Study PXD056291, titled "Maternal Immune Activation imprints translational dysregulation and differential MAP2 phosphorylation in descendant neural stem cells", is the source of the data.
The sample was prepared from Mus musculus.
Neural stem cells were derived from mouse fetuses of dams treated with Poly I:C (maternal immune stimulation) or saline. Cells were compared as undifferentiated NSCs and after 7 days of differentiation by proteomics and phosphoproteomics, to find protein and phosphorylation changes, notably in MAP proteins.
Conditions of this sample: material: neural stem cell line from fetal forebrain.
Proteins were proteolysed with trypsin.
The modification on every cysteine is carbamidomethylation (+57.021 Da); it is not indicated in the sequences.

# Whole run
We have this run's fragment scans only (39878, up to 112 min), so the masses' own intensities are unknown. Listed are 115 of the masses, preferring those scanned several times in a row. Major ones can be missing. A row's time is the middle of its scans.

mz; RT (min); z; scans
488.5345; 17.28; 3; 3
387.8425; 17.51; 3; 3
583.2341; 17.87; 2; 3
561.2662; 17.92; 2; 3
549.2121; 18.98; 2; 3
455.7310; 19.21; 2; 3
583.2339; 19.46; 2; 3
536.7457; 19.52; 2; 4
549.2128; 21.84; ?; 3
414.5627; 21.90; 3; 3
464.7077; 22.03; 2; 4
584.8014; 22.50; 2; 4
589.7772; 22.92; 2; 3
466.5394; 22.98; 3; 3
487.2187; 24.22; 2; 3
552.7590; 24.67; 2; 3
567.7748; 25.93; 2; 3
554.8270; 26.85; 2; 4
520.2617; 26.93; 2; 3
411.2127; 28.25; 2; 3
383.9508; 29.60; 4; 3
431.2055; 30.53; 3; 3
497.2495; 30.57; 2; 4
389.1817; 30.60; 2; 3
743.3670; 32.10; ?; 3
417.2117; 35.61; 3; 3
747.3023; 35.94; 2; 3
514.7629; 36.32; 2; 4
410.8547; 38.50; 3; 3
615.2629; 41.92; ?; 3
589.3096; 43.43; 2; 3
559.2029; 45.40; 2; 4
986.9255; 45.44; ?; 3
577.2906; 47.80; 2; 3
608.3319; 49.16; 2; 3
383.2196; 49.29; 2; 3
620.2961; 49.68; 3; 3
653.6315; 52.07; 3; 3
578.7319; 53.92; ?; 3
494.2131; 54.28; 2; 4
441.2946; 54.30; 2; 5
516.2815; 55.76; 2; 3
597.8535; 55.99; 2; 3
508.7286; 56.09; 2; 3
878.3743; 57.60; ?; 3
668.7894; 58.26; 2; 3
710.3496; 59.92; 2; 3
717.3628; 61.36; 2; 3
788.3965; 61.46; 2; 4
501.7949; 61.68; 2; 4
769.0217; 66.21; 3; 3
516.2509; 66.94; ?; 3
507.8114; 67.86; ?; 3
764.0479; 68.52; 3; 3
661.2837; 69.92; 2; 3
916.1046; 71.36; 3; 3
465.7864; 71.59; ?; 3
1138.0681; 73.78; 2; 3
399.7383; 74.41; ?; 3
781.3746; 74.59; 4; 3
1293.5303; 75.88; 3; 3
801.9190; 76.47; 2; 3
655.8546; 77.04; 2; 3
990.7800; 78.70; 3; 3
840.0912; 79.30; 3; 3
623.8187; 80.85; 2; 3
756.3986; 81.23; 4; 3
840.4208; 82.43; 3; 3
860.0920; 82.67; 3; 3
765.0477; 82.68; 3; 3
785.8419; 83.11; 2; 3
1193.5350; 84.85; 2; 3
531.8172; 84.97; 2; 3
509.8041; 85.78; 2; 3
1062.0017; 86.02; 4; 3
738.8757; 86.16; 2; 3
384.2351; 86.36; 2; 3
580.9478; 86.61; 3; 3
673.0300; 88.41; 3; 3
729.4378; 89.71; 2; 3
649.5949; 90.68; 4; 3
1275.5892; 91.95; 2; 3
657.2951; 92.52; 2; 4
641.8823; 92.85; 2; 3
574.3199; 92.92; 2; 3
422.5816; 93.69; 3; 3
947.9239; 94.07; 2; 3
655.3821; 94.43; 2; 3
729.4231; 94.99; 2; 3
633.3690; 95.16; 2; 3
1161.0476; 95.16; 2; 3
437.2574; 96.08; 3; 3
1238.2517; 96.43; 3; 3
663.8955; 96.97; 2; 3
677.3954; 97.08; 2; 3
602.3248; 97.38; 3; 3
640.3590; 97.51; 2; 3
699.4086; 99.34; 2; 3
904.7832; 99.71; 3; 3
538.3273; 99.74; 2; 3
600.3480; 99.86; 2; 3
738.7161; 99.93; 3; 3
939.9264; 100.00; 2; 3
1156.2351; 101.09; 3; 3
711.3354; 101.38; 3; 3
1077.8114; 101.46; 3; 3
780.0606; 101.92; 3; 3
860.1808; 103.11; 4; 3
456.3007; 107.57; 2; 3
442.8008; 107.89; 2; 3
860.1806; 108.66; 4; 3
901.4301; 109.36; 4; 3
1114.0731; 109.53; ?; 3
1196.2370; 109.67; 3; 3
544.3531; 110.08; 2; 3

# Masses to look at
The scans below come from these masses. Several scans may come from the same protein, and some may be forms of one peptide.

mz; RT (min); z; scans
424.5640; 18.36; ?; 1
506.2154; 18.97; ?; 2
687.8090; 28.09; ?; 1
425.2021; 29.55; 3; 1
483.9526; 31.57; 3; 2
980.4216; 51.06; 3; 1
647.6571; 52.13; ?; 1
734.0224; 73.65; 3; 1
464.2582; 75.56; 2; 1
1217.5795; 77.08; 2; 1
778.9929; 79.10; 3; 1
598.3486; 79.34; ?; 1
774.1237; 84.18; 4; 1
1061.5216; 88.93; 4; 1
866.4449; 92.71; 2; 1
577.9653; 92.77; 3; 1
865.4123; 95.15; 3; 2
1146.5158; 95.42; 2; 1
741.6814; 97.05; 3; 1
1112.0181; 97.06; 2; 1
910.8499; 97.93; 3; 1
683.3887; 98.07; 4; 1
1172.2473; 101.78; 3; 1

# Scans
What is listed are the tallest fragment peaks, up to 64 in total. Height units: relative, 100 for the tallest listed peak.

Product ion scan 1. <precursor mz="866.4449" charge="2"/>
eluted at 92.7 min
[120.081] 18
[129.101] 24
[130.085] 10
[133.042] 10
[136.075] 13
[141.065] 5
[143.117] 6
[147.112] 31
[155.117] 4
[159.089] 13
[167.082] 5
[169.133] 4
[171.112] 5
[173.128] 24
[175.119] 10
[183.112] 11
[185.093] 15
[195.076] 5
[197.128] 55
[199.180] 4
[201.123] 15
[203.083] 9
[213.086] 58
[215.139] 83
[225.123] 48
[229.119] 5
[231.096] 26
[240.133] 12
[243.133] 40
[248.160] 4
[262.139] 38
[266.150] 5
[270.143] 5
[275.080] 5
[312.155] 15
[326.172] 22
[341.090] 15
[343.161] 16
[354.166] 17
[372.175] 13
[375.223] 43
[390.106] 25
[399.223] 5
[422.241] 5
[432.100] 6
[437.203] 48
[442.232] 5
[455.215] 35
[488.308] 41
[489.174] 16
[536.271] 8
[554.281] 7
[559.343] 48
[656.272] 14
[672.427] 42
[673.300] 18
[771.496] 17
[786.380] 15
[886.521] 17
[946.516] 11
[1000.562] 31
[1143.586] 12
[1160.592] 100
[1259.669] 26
Best match: ELETVCNDVLALLDK
ID confidence: very high
Fragment ions: 147.112 y1, 262.139 y2, 375.223 y3, 488.308 y4, 559.343 y5, 672.427 y6, 771.496 y7, 886.521 y8, 1000.562 y9, 1160.592 y10, 1259.669 y11, 243.133 b2, 372.175 b3, 129.101 y1-18, 130.085 y1-17, 225.123 b2-18, 354.166 b3-18, 455.215 b4-18, 554.281 b5-18, 215.139 a2, 173.128 int TV-28, 183.112 int TV-18, 201.123 int TV, 213.086 int ET-18, 229.119 int LD, 231.096 int ET, 275.080 int CN, 390.106 int CND, 399.223 int DVLA, 442.232 int NDVL, 489.174 int VCND, 133.042 imm C(cam)

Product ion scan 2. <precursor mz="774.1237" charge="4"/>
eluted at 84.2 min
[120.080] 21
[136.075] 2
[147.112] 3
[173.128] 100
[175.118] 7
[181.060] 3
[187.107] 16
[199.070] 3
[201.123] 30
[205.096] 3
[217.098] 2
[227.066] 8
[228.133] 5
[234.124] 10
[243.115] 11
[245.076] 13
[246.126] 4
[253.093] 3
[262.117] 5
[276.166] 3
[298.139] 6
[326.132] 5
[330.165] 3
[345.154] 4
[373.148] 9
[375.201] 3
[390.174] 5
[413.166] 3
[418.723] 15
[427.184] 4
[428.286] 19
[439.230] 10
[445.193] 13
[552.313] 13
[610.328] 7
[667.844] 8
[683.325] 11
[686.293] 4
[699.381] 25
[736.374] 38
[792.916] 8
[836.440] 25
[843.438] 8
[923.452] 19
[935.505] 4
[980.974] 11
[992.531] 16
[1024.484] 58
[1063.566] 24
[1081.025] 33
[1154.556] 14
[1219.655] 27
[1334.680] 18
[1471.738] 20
Best match: no peptide assigned

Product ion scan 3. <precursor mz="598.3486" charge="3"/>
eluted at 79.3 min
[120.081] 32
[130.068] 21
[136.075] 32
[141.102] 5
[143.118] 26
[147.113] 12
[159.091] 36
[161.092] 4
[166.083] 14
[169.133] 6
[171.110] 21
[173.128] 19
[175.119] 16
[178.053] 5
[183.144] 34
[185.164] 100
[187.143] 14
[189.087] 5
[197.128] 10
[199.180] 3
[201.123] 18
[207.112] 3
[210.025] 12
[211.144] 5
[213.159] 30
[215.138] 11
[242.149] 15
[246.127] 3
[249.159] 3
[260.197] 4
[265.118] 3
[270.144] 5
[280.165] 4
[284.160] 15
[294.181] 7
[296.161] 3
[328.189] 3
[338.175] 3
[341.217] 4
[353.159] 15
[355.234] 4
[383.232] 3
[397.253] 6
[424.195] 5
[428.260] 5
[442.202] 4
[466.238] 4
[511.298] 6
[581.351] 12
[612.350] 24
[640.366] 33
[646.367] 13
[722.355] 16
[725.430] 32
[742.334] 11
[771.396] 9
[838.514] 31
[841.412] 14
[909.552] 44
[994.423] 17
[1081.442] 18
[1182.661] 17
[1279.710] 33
Best match: LVTSLPSWALLTNHLK
ID confidence: very high
Fragment ions: 147.113 y1, 260.197 y2, 397.253 y3, 511.298 y4, 612.350 y5, 725.430 y6, 838.514 y7, 909.552 y8, 1182.661 y10, 1279.710 y11, 640.366 y11^2, 213.159 b2, 383.232 b4-18, 185.164 a2, 161.092 int TS-28, 173.128 int VT-28, 187.143 int LT-28, 189.087 int TS, 197.128 int LT-18, 201.123 int VT, 211.144 int LP, 215.138 int LT, 353.159 int TNH, 466.238 int LTNH, 159.091 imm W

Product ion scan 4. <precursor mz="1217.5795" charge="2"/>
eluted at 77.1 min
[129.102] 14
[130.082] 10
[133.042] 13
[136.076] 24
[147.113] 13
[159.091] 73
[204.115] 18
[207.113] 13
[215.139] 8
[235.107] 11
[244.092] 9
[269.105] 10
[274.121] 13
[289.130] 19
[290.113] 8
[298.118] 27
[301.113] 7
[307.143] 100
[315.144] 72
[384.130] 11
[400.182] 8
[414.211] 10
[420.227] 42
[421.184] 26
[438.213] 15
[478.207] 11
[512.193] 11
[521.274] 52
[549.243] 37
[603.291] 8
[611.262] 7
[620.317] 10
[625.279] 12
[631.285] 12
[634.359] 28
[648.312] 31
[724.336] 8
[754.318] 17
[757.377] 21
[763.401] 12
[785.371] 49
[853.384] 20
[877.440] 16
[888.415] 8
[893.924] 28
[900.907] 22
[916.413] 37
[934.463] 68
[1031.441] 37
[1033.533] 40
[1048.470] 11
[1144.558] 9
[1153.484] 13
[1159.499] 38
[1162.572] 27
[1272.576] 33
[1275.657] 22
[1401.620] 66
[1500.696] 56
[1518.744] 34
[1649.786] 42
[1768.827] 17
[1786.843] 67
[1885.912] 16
Best match: AYWQVHMDQLEVGNELTLCK
ID confidence: very high
Fragment ions: 147.113 y1, 307.143 y2, 420.227 y3, 521.274 y4, 634.359 y5, 763.401 y6, 877.440 y7, 934.463 y8, 1033.533 y9, 1162.572 y10, 1275.657 y11, 1518.744 y13, 1649.786 y14, 1786.843 y15, 893.924 y15^2, 1885.912 y16, 235.107 b2, 421.184 b3, 549.243 b4, 648.312 b5, 785.371 b6, 916.413 b7, 1031.441 b8, 1159.499 b9, 1272.576 b10, 1401.620 b11, 1500.696 b12, 900.907 b15^2, 129.102 y1-18, 289.130 y2-18, 290.113 y2-17, 1144.558 y10-18, 1768.827 y15-18, 631.285 b5-17, 207.113 a2, 620.317 a5, 757.377 a6, 888.415 a7, 215.139 int LT, 244.092 int DQ, 269.105 int HM, 274.121 int LC, 301.113 int GNE, 315.144 int WQ, 384.130 int HMD, 400.182 int EVGN, 414.211 int WQV, 478.207 int YWQ, 512.193 int HMDQ, 133.042 imm C(cam), 136.076 imm Y, 159.091 imm W

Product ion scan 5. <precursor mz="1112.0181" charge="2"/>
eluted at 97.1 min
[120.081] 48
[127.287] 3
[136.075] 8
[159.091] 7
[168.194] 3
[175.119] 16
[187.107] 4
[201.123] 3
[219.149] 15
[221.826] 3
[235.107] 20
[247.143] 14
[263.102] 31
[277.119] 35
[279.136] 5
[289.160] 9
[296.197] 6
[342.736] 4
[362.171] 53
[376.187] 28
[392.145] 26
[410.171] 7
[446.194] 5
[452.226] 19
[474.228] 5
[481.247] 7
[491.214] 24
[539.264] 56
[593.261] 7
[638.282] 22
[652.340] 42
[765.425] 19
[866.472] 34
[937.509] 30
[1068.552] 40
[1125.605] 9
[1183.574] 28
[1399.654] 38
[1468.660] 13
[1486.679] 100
Best match: VFDFEVSSEDMATLLSYNR
ID confidence: very high
Fragment ions: 175.119 y1, 289.160 y2, 452.226 y3, 539.264 y4, 652.340 y5, 765.425 y6, 866.472 y7, 937.509 y8, 1068.552 y9, 1183.574 y10, 1399.654 y12, 1486.679 y13, 247.143 b2, 362.171 b3, 638.282 b5, 1468.660 y13-18, 219.149 a2, 187.107 int VS, 201.123 int LS, 235.107 int FD-28, 263.102 int FD, 277.119 int FE, 376.187 int FEV, 392.145 int DFE, 410.171 int FDF, 491.214 int DFEV, 120.081 imm F, 136.075 imm Y

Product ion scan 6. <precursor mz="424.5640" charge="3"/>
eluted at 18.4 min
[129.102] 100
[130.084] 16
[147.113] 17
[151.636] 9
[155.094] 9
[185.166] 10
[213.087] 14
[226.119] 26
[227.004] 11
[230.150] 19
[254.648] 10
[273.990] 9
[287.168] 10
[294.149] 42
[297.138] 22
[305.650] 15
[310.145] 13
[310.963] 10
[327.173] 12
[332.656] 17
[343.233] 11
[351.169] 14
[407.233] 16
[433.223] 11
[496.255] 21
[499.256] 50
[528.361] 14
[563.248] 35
Best match: KETHNAAIIM[Oxidation]K
ID confidence: very high
Fragment ions: 147.113 y1, 294.149 y2, 407.233 y3, 496.255 b4, 305.650 b5^2, 129.102 y1-18, 130.084 y1-17, 343.233 y3-64, 499.256 y9-17^2, 297.138 b5-17^2, 332.656 b6-17^2, 230.150 a2

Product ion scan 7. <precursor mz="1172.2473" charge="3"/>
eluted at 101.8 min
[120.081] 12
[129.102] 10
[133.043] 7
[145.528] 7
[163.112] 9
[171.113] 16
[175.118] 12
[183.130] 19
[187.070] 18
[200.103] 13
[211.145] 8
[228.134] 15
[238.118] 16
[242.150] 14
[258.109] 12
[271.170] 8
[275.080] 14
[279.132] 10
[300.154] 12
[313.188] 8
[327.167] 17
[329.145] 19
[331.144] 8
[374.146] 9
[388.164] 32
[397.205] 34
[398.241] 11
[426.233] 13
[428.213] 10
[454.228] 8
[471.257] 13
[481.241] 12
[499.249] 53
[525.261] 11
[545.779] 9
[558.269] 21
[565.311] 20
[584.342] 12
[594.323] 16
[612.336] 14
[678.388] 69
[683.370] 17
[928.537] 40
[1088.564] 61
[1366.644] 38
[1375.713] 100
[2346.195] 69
Best match: AAGELGIAVCNIPSAAVEETADSTVCHILNLYR
ID confidence: high
Fragment ions: 175.118 y1, 565.311 y4, 678.388 y5, 928.537 y7, 1088.564 y8, 594.323 y9^2, 1375.713 y11, 200.103 b3, 329.145 b4, 499.249 b6, 612.336 b7, 683.370 b8, 481.241 b6-18, 471.257 a6, 584.342 a7, 171.113 int LG, 187.070 int GE, 211.145 int IP, 228.134 int NI, 242.150 int GIA, 258.109 int AGE, 275.080 int CN, 300.154 int GEL, 327.167 int PSAA, 331.144 int AVC, 374.146 int VCN, 388.164 int CNI, 426.233 int PSAAV, 133.043 imm C(cam)

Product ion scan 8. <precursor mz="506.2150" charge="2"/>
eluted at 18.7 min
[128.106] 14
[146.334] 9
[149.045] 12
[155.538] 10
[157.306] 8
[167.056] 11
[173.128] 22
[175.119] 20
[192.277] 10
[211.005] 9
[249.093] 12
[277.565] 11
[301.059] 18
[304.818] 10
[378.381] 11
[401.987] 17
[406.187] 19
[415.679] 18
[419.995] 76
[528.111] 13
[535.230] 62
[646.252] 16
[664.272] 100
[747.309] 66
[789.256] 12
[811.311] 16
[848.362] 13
Best match: VTM[Oxidation]EEACR
ID confidence: very high
Fragment ions: 175.119 y1, 406.187 y3, 535.230 y4, 664.272 y5, 811.311 y6, 747.309 y6-64, 848.362 y7-64, 173.128 a2, 249.093 int TM[Oxidation]

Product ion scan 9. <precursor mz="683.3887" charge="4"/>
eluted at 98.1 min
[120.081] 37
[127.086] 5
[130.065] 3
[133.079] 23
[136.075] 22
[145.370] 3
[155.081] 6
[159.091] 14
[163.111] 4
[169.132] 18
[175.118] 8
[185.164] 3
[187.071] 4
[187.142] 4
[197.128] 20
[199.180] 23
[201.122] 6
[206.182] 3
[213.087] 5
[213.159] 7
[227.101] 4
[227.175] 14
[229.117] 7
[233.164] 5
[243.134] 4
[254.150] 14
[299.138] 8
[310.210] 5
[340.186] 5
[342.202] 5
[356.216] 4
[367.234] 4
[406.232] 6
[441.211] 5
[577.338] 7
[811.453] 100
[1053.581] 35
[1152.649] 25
Best match: LIEVGPSGAQFLGPVIVEIPHFAALR
ID confidence: high
Fragment ions: 175.118 y1, 577.338 y5, 811.453 y7, 406.232 y7^2, 1053.581 y9, 1152.649 y10, 227.175 b2, 356.216 b3, 199.180 a2, 127.086 int GP-28, 155.081 int GP, 169.132 int PV-28, 185.164 int VI-28, 197.128 int PV, 201.122 int EV-28, 213.159 int VI, 229.117 int EV, 243.134 int IE, 254.150 int VGP, 310.210 int PVI, 340.186 int EIP, 342.202 int IEV, 367.234 int LGPV, 441.211 int PSGAQ, 120.081 imm F

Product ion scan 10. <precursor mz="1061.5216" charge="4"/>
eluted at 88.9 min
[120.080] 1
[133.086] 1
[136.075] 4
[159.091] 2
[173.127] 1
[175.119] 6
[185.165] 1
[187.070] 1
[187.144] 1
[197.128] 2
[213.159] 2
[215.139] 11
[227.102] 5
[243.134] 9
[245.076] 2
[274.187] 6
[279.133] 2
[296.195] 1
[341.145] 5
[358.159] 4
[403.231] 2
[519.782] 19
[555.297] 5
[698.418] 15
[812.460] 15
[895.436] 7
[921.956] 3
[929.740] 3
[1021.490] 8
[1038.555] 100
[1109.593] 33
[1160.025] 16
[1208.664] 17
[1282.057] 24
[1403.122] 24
Best match: LEDEGGYFCQLYTEDTHHQIATLTVLVAPENPVVEVR
ID confidence: high
Fragment ions: 175.119 y1, 274.187 y2, 403.231 y3, 698.418 y6, 812.460 y7, 1038.555 y9, 519.782 y9^2, 1109.593 y10, 555.297 y10^2, 1208.664 y11, 243.134 b2, 358.159 b3, 1403.122 b24-18^2, 215.139 a2, 185.165 int VL-28, 187.070 int EG, 197.128 int PV, 213.159 int VL, 227.102 int PE, 245.076 int ED, 296.195 int PVV, 341.145 int PEN, 120.080 imm F, 136.075 imm Y

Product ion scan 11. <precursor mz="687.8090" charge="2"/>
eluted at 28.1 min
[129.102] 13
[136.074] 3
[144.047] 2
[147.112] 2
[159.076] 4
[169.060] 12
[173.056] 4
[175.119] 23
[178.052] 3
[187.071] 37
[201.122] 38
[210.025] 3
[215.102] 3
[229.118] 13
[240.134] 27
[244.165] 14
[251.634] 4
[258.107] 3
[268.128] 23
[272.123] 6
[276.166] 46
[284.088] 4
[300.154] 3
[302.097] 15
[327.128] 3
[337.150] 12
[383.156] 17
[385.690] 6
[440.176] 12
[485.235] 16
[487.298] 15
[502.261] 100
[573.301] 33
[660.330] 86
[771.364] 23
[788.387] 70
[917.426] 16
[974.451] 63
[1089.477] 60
Best match: EGVDGEQSAPETR
ID confidence: very high
Fragment ions: 175.119 y1, 276.166 y2, 502.261 y4, 573.301 y5, 660.330 y6, 788.387 y7, 917.426 y8, 974.451 y9, 1089.477 y10, 187.071 b2, 485.235 y4-17, 771.364 y7-17, 385.690 y7-18^2, 169.060 b2-18, 268.128 b3-18, 383.156 b4-18, 440.176 b5-18, 159.076 a2, 173.056 int DG, 215.102 int VD, 258.107 int EQ, 272.123 int GVD, 284.088 int DGE-18, 302.097 int DGE

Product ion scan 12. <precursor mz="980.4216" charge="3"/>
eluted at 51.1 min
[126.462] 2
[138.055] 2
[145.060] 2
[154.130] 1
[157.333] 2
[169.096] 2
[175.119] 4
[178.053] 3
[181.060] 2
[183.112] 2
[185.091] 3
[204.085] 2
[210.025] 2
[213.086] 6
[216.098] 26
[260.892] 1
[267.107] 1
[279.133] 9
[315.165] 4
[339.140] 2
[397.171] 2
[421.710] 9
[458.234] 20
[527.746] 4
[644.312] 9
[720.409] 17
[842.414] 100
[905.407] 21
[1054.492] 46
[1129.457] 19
Best match: SQVMDTEHSNPPDSGSSGAPDPTWGPER selected as M+1
ID confidence: high
Fragment ions: 175.119 y1, 458.234 y4, 644.312 y5, 842.414 y7, 421.710 y7^2, 1054.492 y9, 527.746 y9^2, 905.407 y18^2, 216.098 b2, 315.165 b3, 1129.457 b10, 145.060 int SG, 169.096 int AP, 185.091 int PD-28, 213.086 int PD, 267.107 int EH, 339.140 int HSN, 397.171 int PPDS

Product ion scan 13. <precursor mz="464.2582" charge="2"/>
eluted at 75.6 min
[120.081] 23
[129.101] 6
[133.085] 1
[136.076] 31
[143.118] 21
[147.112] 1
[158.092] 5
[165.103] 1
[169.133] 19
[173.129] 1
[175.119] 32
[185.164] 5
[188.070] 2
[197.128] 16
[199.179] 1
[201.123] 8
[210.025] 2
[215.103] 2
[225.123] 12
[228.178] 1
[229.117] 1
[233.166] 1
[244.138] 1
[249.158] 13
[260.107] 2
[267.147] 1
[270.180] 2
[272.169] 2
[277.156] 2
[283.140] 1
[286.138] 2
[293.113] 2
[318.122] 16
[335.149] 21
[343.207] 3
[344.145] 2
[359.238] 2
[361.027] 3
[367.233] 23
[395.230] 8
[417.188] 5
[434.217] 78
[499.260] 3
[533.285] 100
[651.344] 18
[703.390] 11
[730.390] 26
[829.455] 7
Best match: [Gln->pyro-Glu]-QLGLVVCR
ID confidence: very high
Fragment ions: 175.119 y1, 335.149 y2, 434.217 y3, 533.285 y4, 267.147 y4^2, 703.390 y6, 225.123 b2, 395.230 b4, 158.092 y1-17, 318.122 y2-17, 417.188 y3-17, 197.128 a2, 367.233 a4, 260.107 int VC, 270.180 int GLV

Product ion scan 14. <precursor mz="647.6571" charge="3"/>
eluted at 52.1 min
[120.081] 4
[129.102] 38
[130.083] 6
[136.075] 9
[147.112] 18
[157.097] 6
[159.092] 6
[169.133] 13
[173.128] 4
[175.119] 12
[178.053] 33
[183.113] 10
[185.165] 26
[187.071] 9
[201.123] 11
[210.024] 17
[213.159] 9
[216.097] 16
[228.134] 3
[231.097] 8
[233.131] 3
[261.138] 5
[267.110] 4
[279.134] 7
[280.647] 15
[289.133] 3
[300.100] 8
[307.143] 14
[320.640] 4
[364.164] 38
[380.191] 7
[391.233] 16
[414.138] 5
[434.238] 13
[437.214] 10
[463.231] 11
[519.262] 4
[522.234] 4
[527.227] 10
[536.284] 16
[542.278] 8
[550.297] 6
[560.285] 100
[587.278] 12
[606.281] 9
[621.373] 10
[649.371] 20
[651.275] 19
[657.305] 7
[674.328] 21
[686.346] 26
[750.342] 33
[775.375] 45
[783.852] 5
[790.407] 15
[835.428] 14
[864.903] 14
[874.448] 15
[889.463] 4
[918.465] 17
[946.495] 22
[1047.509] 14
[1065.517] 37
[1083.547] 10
Best match: VLNELECHGVALSEQSR
ID confidence: high
Fragment ions: 175.119 y1, 519.262 y4, 606.281 y5, 790.407 y7, 889.463 y8, 946.495 y9, 1083.547 y10, 542.278 y10^2, 864.903 y15^2, 213.159 b2, 185.165 a2

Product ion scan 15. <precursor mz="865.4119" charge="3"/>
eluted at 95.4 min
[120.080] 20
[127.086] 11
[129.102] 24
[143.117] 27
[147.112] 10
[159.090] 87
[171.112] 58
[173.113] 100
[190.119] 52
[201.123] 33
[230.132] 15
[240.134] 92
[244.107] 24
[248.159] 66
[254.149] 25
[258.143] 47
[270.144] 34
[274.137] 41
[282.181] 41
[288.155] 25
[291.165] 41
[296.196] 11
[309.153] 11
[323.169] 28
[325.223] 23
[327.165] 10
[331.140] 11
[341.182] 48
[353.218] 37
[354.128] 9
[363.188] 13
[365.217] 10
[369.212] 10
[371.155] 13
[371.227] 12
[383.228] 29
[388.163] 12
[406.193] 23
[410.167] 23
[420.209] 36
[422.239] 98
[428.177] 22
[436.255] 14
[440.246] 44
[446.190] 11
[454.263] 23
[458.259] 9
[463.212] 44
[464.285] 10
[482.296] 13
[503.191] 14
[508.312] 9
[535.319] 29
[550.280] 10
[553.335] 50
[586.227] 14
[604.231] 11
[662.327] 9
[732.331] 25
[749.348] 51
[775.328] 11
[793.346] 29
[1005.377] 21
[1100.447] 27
Best match: not identified

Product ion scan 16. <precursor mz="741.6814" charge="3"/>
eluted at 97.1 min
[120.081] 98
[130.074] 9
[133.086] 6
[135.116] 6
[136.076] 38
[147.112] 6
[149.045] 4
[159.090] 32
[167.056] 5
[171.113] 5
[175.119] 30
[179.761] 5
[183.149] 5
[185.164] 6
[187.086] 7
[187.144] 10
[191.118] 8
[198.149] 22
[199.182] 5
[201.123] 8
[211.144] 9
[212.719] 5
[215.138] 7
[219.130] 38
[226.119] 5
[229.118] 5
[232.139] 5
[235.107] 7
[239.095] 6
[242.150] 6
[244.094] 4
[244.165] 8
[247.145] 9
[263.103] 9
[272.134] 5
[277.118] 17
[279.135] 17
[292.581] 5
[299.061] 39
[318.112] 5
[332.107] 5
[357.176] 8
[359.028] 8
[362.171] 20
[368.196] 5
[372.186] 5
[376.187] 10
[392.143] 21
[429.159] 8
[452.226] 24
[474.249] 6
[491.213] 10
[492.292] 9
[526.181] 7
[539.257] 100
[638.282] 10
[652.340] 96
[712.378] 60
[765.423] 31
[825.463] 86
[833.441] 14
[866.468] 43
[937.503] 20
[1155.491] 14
Same neutral mass as scan 5, in a different charge state and at about the same time. Recurring here: scan 5's b5, y1, y3, y4, y5, y6, y7 and y8.
Best match: VFDFEVSSEDMATLLSYNR
ID confidence: very high
Fragment ions: 175.119 y1, 452.226 y3, 539.257 y4, 652.340 y5, 765.423 y6, 866.468 y7, 937.503 y8, 247.145 b2, 362.171 b3, 638.282 b5, 1155.491 b10, 272.134 y2-17, 187.144 int TL-28, 201.123 int LS, 215.138 int TL, 229.118 int EV, 235.107 int FD-28, 263.103 int FD, 277.118 int FE, 318.112 int DMA, 332.107 int SED, 376.187 int FEV, 392.143 int DFE, 491.213 int DFEV, 120.081 imm F, 136.076 imm Y

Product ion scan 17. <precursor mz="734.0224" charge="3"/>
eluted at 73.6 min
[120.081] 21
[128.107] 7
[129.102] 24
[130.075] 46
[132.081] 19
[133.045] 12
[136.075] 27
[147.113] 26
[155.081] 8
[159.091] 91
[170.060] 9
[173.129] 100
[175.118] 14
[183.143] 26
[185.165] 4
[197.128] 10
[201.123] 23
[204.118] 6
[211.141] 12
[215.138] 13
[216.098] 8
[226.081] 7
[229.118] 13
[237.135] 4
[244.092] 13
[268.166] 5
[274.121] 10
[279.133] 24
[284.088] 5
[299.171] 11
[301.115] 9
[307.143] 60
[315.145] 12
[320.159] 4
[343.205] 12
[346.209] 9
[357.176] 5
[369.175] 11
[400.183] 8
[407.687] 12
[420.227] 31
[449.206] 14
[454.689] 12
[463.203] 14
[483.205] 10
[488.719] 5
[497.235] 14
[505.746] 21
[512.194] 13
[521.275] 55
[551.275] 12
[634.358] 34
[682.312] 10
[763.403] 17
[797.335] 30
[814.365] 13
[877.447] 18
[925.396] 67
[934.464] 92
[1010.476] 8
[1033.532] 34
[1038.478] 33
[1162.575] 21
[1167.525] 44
Against scan 4, the neutral mass is about 234.10 Da lighter. Shared peaks include scan 4's y3, y4, y5, y6, y7, y8, y9 and y10. Shifted by that mass: scan 4's b4 to 315.145 (b2 here), b6 to 551.275 (b4 here), b7 to 682.312 (b5 here), b8 to 797.335 (b6 here), b9 to 925.396 (b7 here).
Best match: WQVHMDQLEVGNELTLCK
ID confidence: very high
Fragment ions: 147.113 y1, 307.143 y2, 420.227 y3, 521.275 y4, 634.358 y5, 763.403 y6, 877.447 y7, 934.464 y8, 1033.532 y9, 1162.575 y10, 315.145 b2, 551.275 b4, 682.312 b5, 797.335 b6, 925.396 b7, 463.203 b7^2, 1038.478 b8, 1167.525 b9, 129.102 y1-18, 454.689 b7-17^2, 197.128 int LT-18, 201.123 int EV-28, 215.138 int LT, 216.098 int DQ-28, 229.118 int EV, 237.135 int VH, 244.092 int DQ, 274.121 int LC, 301.115 int GNE, 357.176 int DQL, 400.183 int EVGN, 483.205 int VHMD, 512.194 int HMDQ, 159.091 imm W

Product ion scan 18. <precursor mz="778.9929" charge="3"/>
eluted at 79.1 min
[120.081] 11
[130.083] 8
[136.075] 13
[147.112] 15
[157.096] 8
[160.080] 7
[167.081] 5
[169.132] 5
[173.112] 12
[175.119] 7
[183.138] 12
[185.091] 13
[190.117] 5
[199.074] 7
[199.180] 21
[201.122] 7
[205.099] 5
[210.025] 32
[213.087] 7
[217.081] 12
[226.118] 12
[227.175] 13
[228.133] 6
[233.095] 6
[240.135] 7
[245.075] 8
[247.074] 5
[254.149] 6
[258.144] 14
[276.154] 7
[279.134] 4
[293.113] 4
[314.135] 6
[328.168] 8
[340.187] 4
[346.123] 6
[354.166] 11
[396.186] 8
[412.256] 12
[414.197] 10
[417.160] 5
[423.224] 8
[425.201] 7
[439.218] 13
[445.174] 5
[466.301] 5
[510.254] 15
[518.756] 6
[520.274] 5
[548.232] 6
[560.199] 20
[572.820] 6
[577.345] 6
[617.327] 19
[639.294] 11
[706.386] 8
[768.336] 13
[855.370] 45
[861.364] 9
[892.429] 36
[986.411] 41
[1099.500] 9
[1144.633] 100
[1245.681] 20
Best match: MTLSDPSEMDELMSEEAYEK
ID confidence: very high
Fragment ions: 147.112 y1, 276.154 y2, 439.218 y3, 510.254 y4, 639.294 y5, 768.336 y6, 855.370 y7, 986.411 y8, 1099.500 y9, 233.095 b2, 548.232 b5, 861.364 b8, 258.144 y2-18, 328.168 b3-18, 205.099 a2, 314.135 int PSE, 346.123 int SEE, 417.160 int SEEA, 445.174 int PSEM, 560.199 int PSEMD, 136.075 imm Y

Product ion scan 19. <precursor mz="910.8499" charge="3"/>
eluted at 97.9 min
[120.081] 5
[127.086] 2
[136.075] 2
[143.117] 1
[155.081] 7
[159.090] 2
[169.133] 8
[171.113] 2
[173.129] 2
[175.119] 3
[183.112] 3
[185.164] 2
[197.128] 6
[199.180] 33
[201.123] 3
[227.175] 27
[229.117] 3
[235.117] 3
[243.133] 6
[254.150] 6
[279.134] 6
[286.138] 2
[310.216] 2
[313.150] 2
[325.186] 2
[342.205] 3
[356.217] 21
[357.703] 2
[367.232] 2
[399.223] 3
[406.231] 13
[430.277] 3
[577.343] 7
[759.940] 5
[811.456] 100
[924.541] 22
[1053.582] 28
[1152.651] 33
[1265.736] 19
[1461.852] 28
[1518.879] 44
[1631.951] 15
The same neutral mass as scan 9, in a different charge state and at about the same time. Shared peaks include that scan's b2, b3, y1, y5, y7, y7^2, y9 and y10.
Best match: LIEVGPSGAQFLGPVIVEIPHFAALR
ID confidence: very high
Fragment ions: 175.119 y1, 430.277 y4, 577.343 y5, 357.703 y6^2, 811.456 y7, 406.231 y7^2, 924.541 y8, 1053.582 y9, 1152.651 y10, 1265.736 y11, 1461.852 y13, 1518.879 y14, 759.940 y14^2, 1631.951 y15, 227.175 b2, 356.217 b3, 199.180 a2, 127.086 int GP-28, 143.117 int LG-28, 155.081 int GP, 169.133 int PV-28, 171.113 int LG, 197.128 int PV, 201.123 int EV-28, 229.117 int EV, 235.117 int PH, 243.133 int IE, 254.150 int VGP, 286.138 int EVG, 313.150 int PSGA, 367.232 int LGPV, 399.223 int IEVG, 120.081 imm F

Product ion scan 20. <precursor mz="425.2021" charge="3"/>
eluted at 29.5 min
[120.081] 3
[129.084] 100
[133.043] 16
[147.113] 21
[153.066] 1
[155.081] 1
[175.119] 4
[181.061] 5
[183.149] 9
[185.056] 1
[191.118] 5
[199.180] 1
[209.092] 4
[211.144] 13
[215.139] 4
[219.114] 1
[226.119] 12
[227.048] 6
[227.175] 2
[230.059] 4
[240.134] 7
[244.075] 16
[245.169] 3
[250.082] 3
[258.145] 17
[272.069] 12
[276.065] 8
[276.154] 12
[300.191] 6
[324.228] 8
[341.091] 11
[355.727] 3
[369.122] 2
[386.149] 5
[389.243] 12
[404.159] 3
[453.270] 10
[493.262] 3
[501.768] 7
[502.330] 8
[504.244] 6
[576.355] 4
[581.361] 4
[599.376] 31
Best match: unknown

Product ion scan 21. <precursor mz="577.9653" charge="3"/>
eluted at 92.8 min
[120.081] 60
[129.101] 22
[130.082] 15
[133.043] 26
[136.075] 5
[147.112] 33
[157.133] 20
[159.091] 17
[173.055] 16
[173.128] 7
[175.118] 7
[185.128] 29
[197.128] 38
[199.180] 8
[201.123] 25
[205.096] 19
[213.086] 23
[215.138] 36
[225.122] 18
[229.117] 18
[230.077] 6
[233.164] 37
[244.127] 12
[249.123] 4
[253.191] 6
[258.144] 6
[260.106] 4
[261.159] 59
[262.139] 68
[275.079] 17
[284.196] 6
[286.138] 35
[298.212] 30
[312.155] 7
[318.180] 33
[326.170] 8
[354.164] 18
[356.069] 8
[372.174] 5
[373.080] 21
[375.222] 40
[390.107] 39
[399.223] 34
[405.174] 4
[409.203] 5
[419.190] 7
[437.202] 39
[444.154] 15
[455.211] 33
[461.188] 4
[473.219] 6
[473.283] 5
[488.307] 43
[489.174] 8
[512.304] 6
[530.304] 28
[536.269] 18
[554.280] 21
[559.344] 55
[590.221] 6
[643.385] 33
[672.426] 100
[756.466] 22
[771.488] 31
The same neutral mass as scan 1, at another charge and at about the same time. The peaks in common include scan 1's b3, y1, y2, y3, y4, y5, y6 and y7.
Best match: ELETVCNDVLALLDK
ID confidence: very high
Fragment ions: 147.112 y1, 262.139 y2, 375.222 y3, 488.307 y4, 559.344 y5, 672.426 y6, 771.488 y7, 372.174 b3, 473.219 b4, 129.101 y1-18, 244.127 y2-18, 225.122 b2-18, 354.164 b3-18, 455.211 b4-18, 554.280 b5-18, 215.138 a2, 284.196 int VLA, 298.212 int LAL, 390.107 int CND, 399.223 int DVLA, 489.174 int VCND, 133.043 imm C(cam)

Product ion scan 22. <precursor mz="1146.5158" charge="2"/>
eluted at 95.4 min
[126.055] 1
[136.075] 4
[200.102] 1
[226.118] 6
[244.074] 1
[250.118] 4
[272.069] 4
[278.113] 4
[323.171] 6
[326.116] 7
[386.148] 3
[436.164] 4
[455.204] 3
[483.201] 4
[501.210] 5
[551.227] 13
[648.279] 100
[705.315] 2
Best match: NYLDAQYYGDIGIGTPPQCF
ID confidence: high
Fragment ions: 326.116 y2, 551.227 y4, 648.279 y5, 278.113 b2, 705.315 b6, 436.164 y3-18, 250.118 a2, 200.102 int AQ, 226.118 int PQ, 323.171 int PPQ, 386.148 int PQC, 483.201 int PPQC, 136.075 imm Y

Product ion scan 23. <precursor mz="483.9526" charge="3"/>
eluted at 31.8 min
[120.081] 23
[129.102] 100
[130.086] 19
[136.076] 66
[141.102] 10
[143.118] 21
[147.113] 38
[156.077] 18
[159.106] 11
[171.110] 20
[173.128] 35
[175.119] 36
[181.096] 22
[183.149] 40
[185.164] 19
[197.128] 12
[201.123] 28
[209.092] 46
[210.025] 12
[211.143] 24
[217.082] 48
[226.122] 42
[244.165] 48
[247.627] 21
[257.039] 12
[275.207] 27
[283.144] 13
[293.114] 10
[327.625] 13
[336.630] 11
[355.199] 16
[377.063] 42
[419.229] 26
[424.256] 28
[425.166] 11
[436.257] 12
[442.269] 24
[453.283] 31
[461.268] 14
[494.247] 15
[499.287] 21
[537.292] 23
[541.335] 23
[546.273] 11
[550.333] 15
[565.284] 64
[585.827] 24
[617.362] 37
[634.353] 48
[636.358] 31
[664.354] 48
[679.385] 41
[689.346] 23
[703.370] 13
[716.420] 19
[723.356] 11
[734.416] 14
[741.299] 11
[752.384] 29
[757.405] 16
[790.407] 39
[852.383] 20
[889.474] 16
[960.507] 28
Best match: KNPLPPSVGVADKK
ID confidence: very high
Fragment ions: 147.113 y1, 275.207 y2, 461.268 y4, 617.362 y6, 716.420 y7, 499.287 y10^2, 453.283 b4, 550.333 b5, 734.416 b7, 129.102 y1-18, 130.086 y1-17, 226.122 b2-17, 436.257 b4-17

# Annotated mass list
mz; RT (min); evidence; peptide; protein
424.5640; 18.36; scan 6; KETHNAAIIM[Oxidation]K; Gmfb
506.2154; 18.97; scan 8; VTM[Oxidation]EEACR; Pcyt1a
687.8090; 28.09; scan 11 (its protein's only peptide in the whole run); EGVDGEQSAPETR; Sash1 (rests on one peptide)
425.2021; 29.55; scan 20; unknown; -
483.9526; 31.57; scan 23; KNPLPPSVGVADKK; Serbp1
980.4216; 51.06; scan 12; SQVMDTEHSNPPDSGSSGAPDPTWGPER selected as M+1; Sall2
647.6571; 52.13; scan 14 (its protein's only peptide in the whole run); VLNELECHGVALSEQSR; Fchsd2 (rests on one peptide)
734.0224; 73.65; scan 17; WQVHMDQLEVGNELTLCK; Ctsd
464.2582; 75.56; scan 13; [Gln->pyro-Glu]-QLGLVVCR; Lsm7
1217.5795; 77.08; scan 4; AYWQVHMDQLEVGNELTLCK; Ctsd
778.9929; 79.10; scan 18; MTLSDPSEMDELMSEEAYEK; Gcsh
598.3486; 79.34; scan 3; LVTSLPSWALLTNHLK; Sall2
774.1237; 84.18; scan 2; unknown; -
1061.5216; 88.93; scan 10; LEDEGGYFCQLYTEDTHHQIATLTVLVAPENPVVEVR; Cadm4
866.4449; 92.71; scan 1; ELETVCNDVLALLDK; Ywhah
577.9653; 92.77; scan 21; ELETVCNDVLALLDK; Ywhah
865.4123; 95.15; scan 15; unknown; -
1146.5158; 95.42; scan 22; NYLDAQYYGDIGIGTPPQCF; Ctsd
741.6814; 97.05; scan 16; VFDFEVSSEDMATLLSYNR; Akr1b1
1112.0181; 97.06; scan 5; VFDFEVSSEDMATLLSYNR; Akr1b1
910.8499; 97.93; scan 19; LIEVGPSGAQFLGPVIVEIPHFAALR; Ank2
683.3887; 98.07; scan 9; LIEVGPSGAQFLGPVIVEIPHFAALR; Ank2
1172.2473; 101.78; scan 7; AAGELGIAVCNIPSAAVEETADSTVCHILNLYR; Ctbp2

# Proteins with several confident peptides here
- Scans 3 and 12: 2 peptides of Sal-like protein 2 (Sall2, Q9QX96). These scans cover residues 89-116 and 552-567 of its 1004 residues.
- Scans 4, 17 and 22: 3 peptides of Cathepsin D (Ctsd, P18242). These scans cover residues 73-92 and 266-285 of its 410 residues.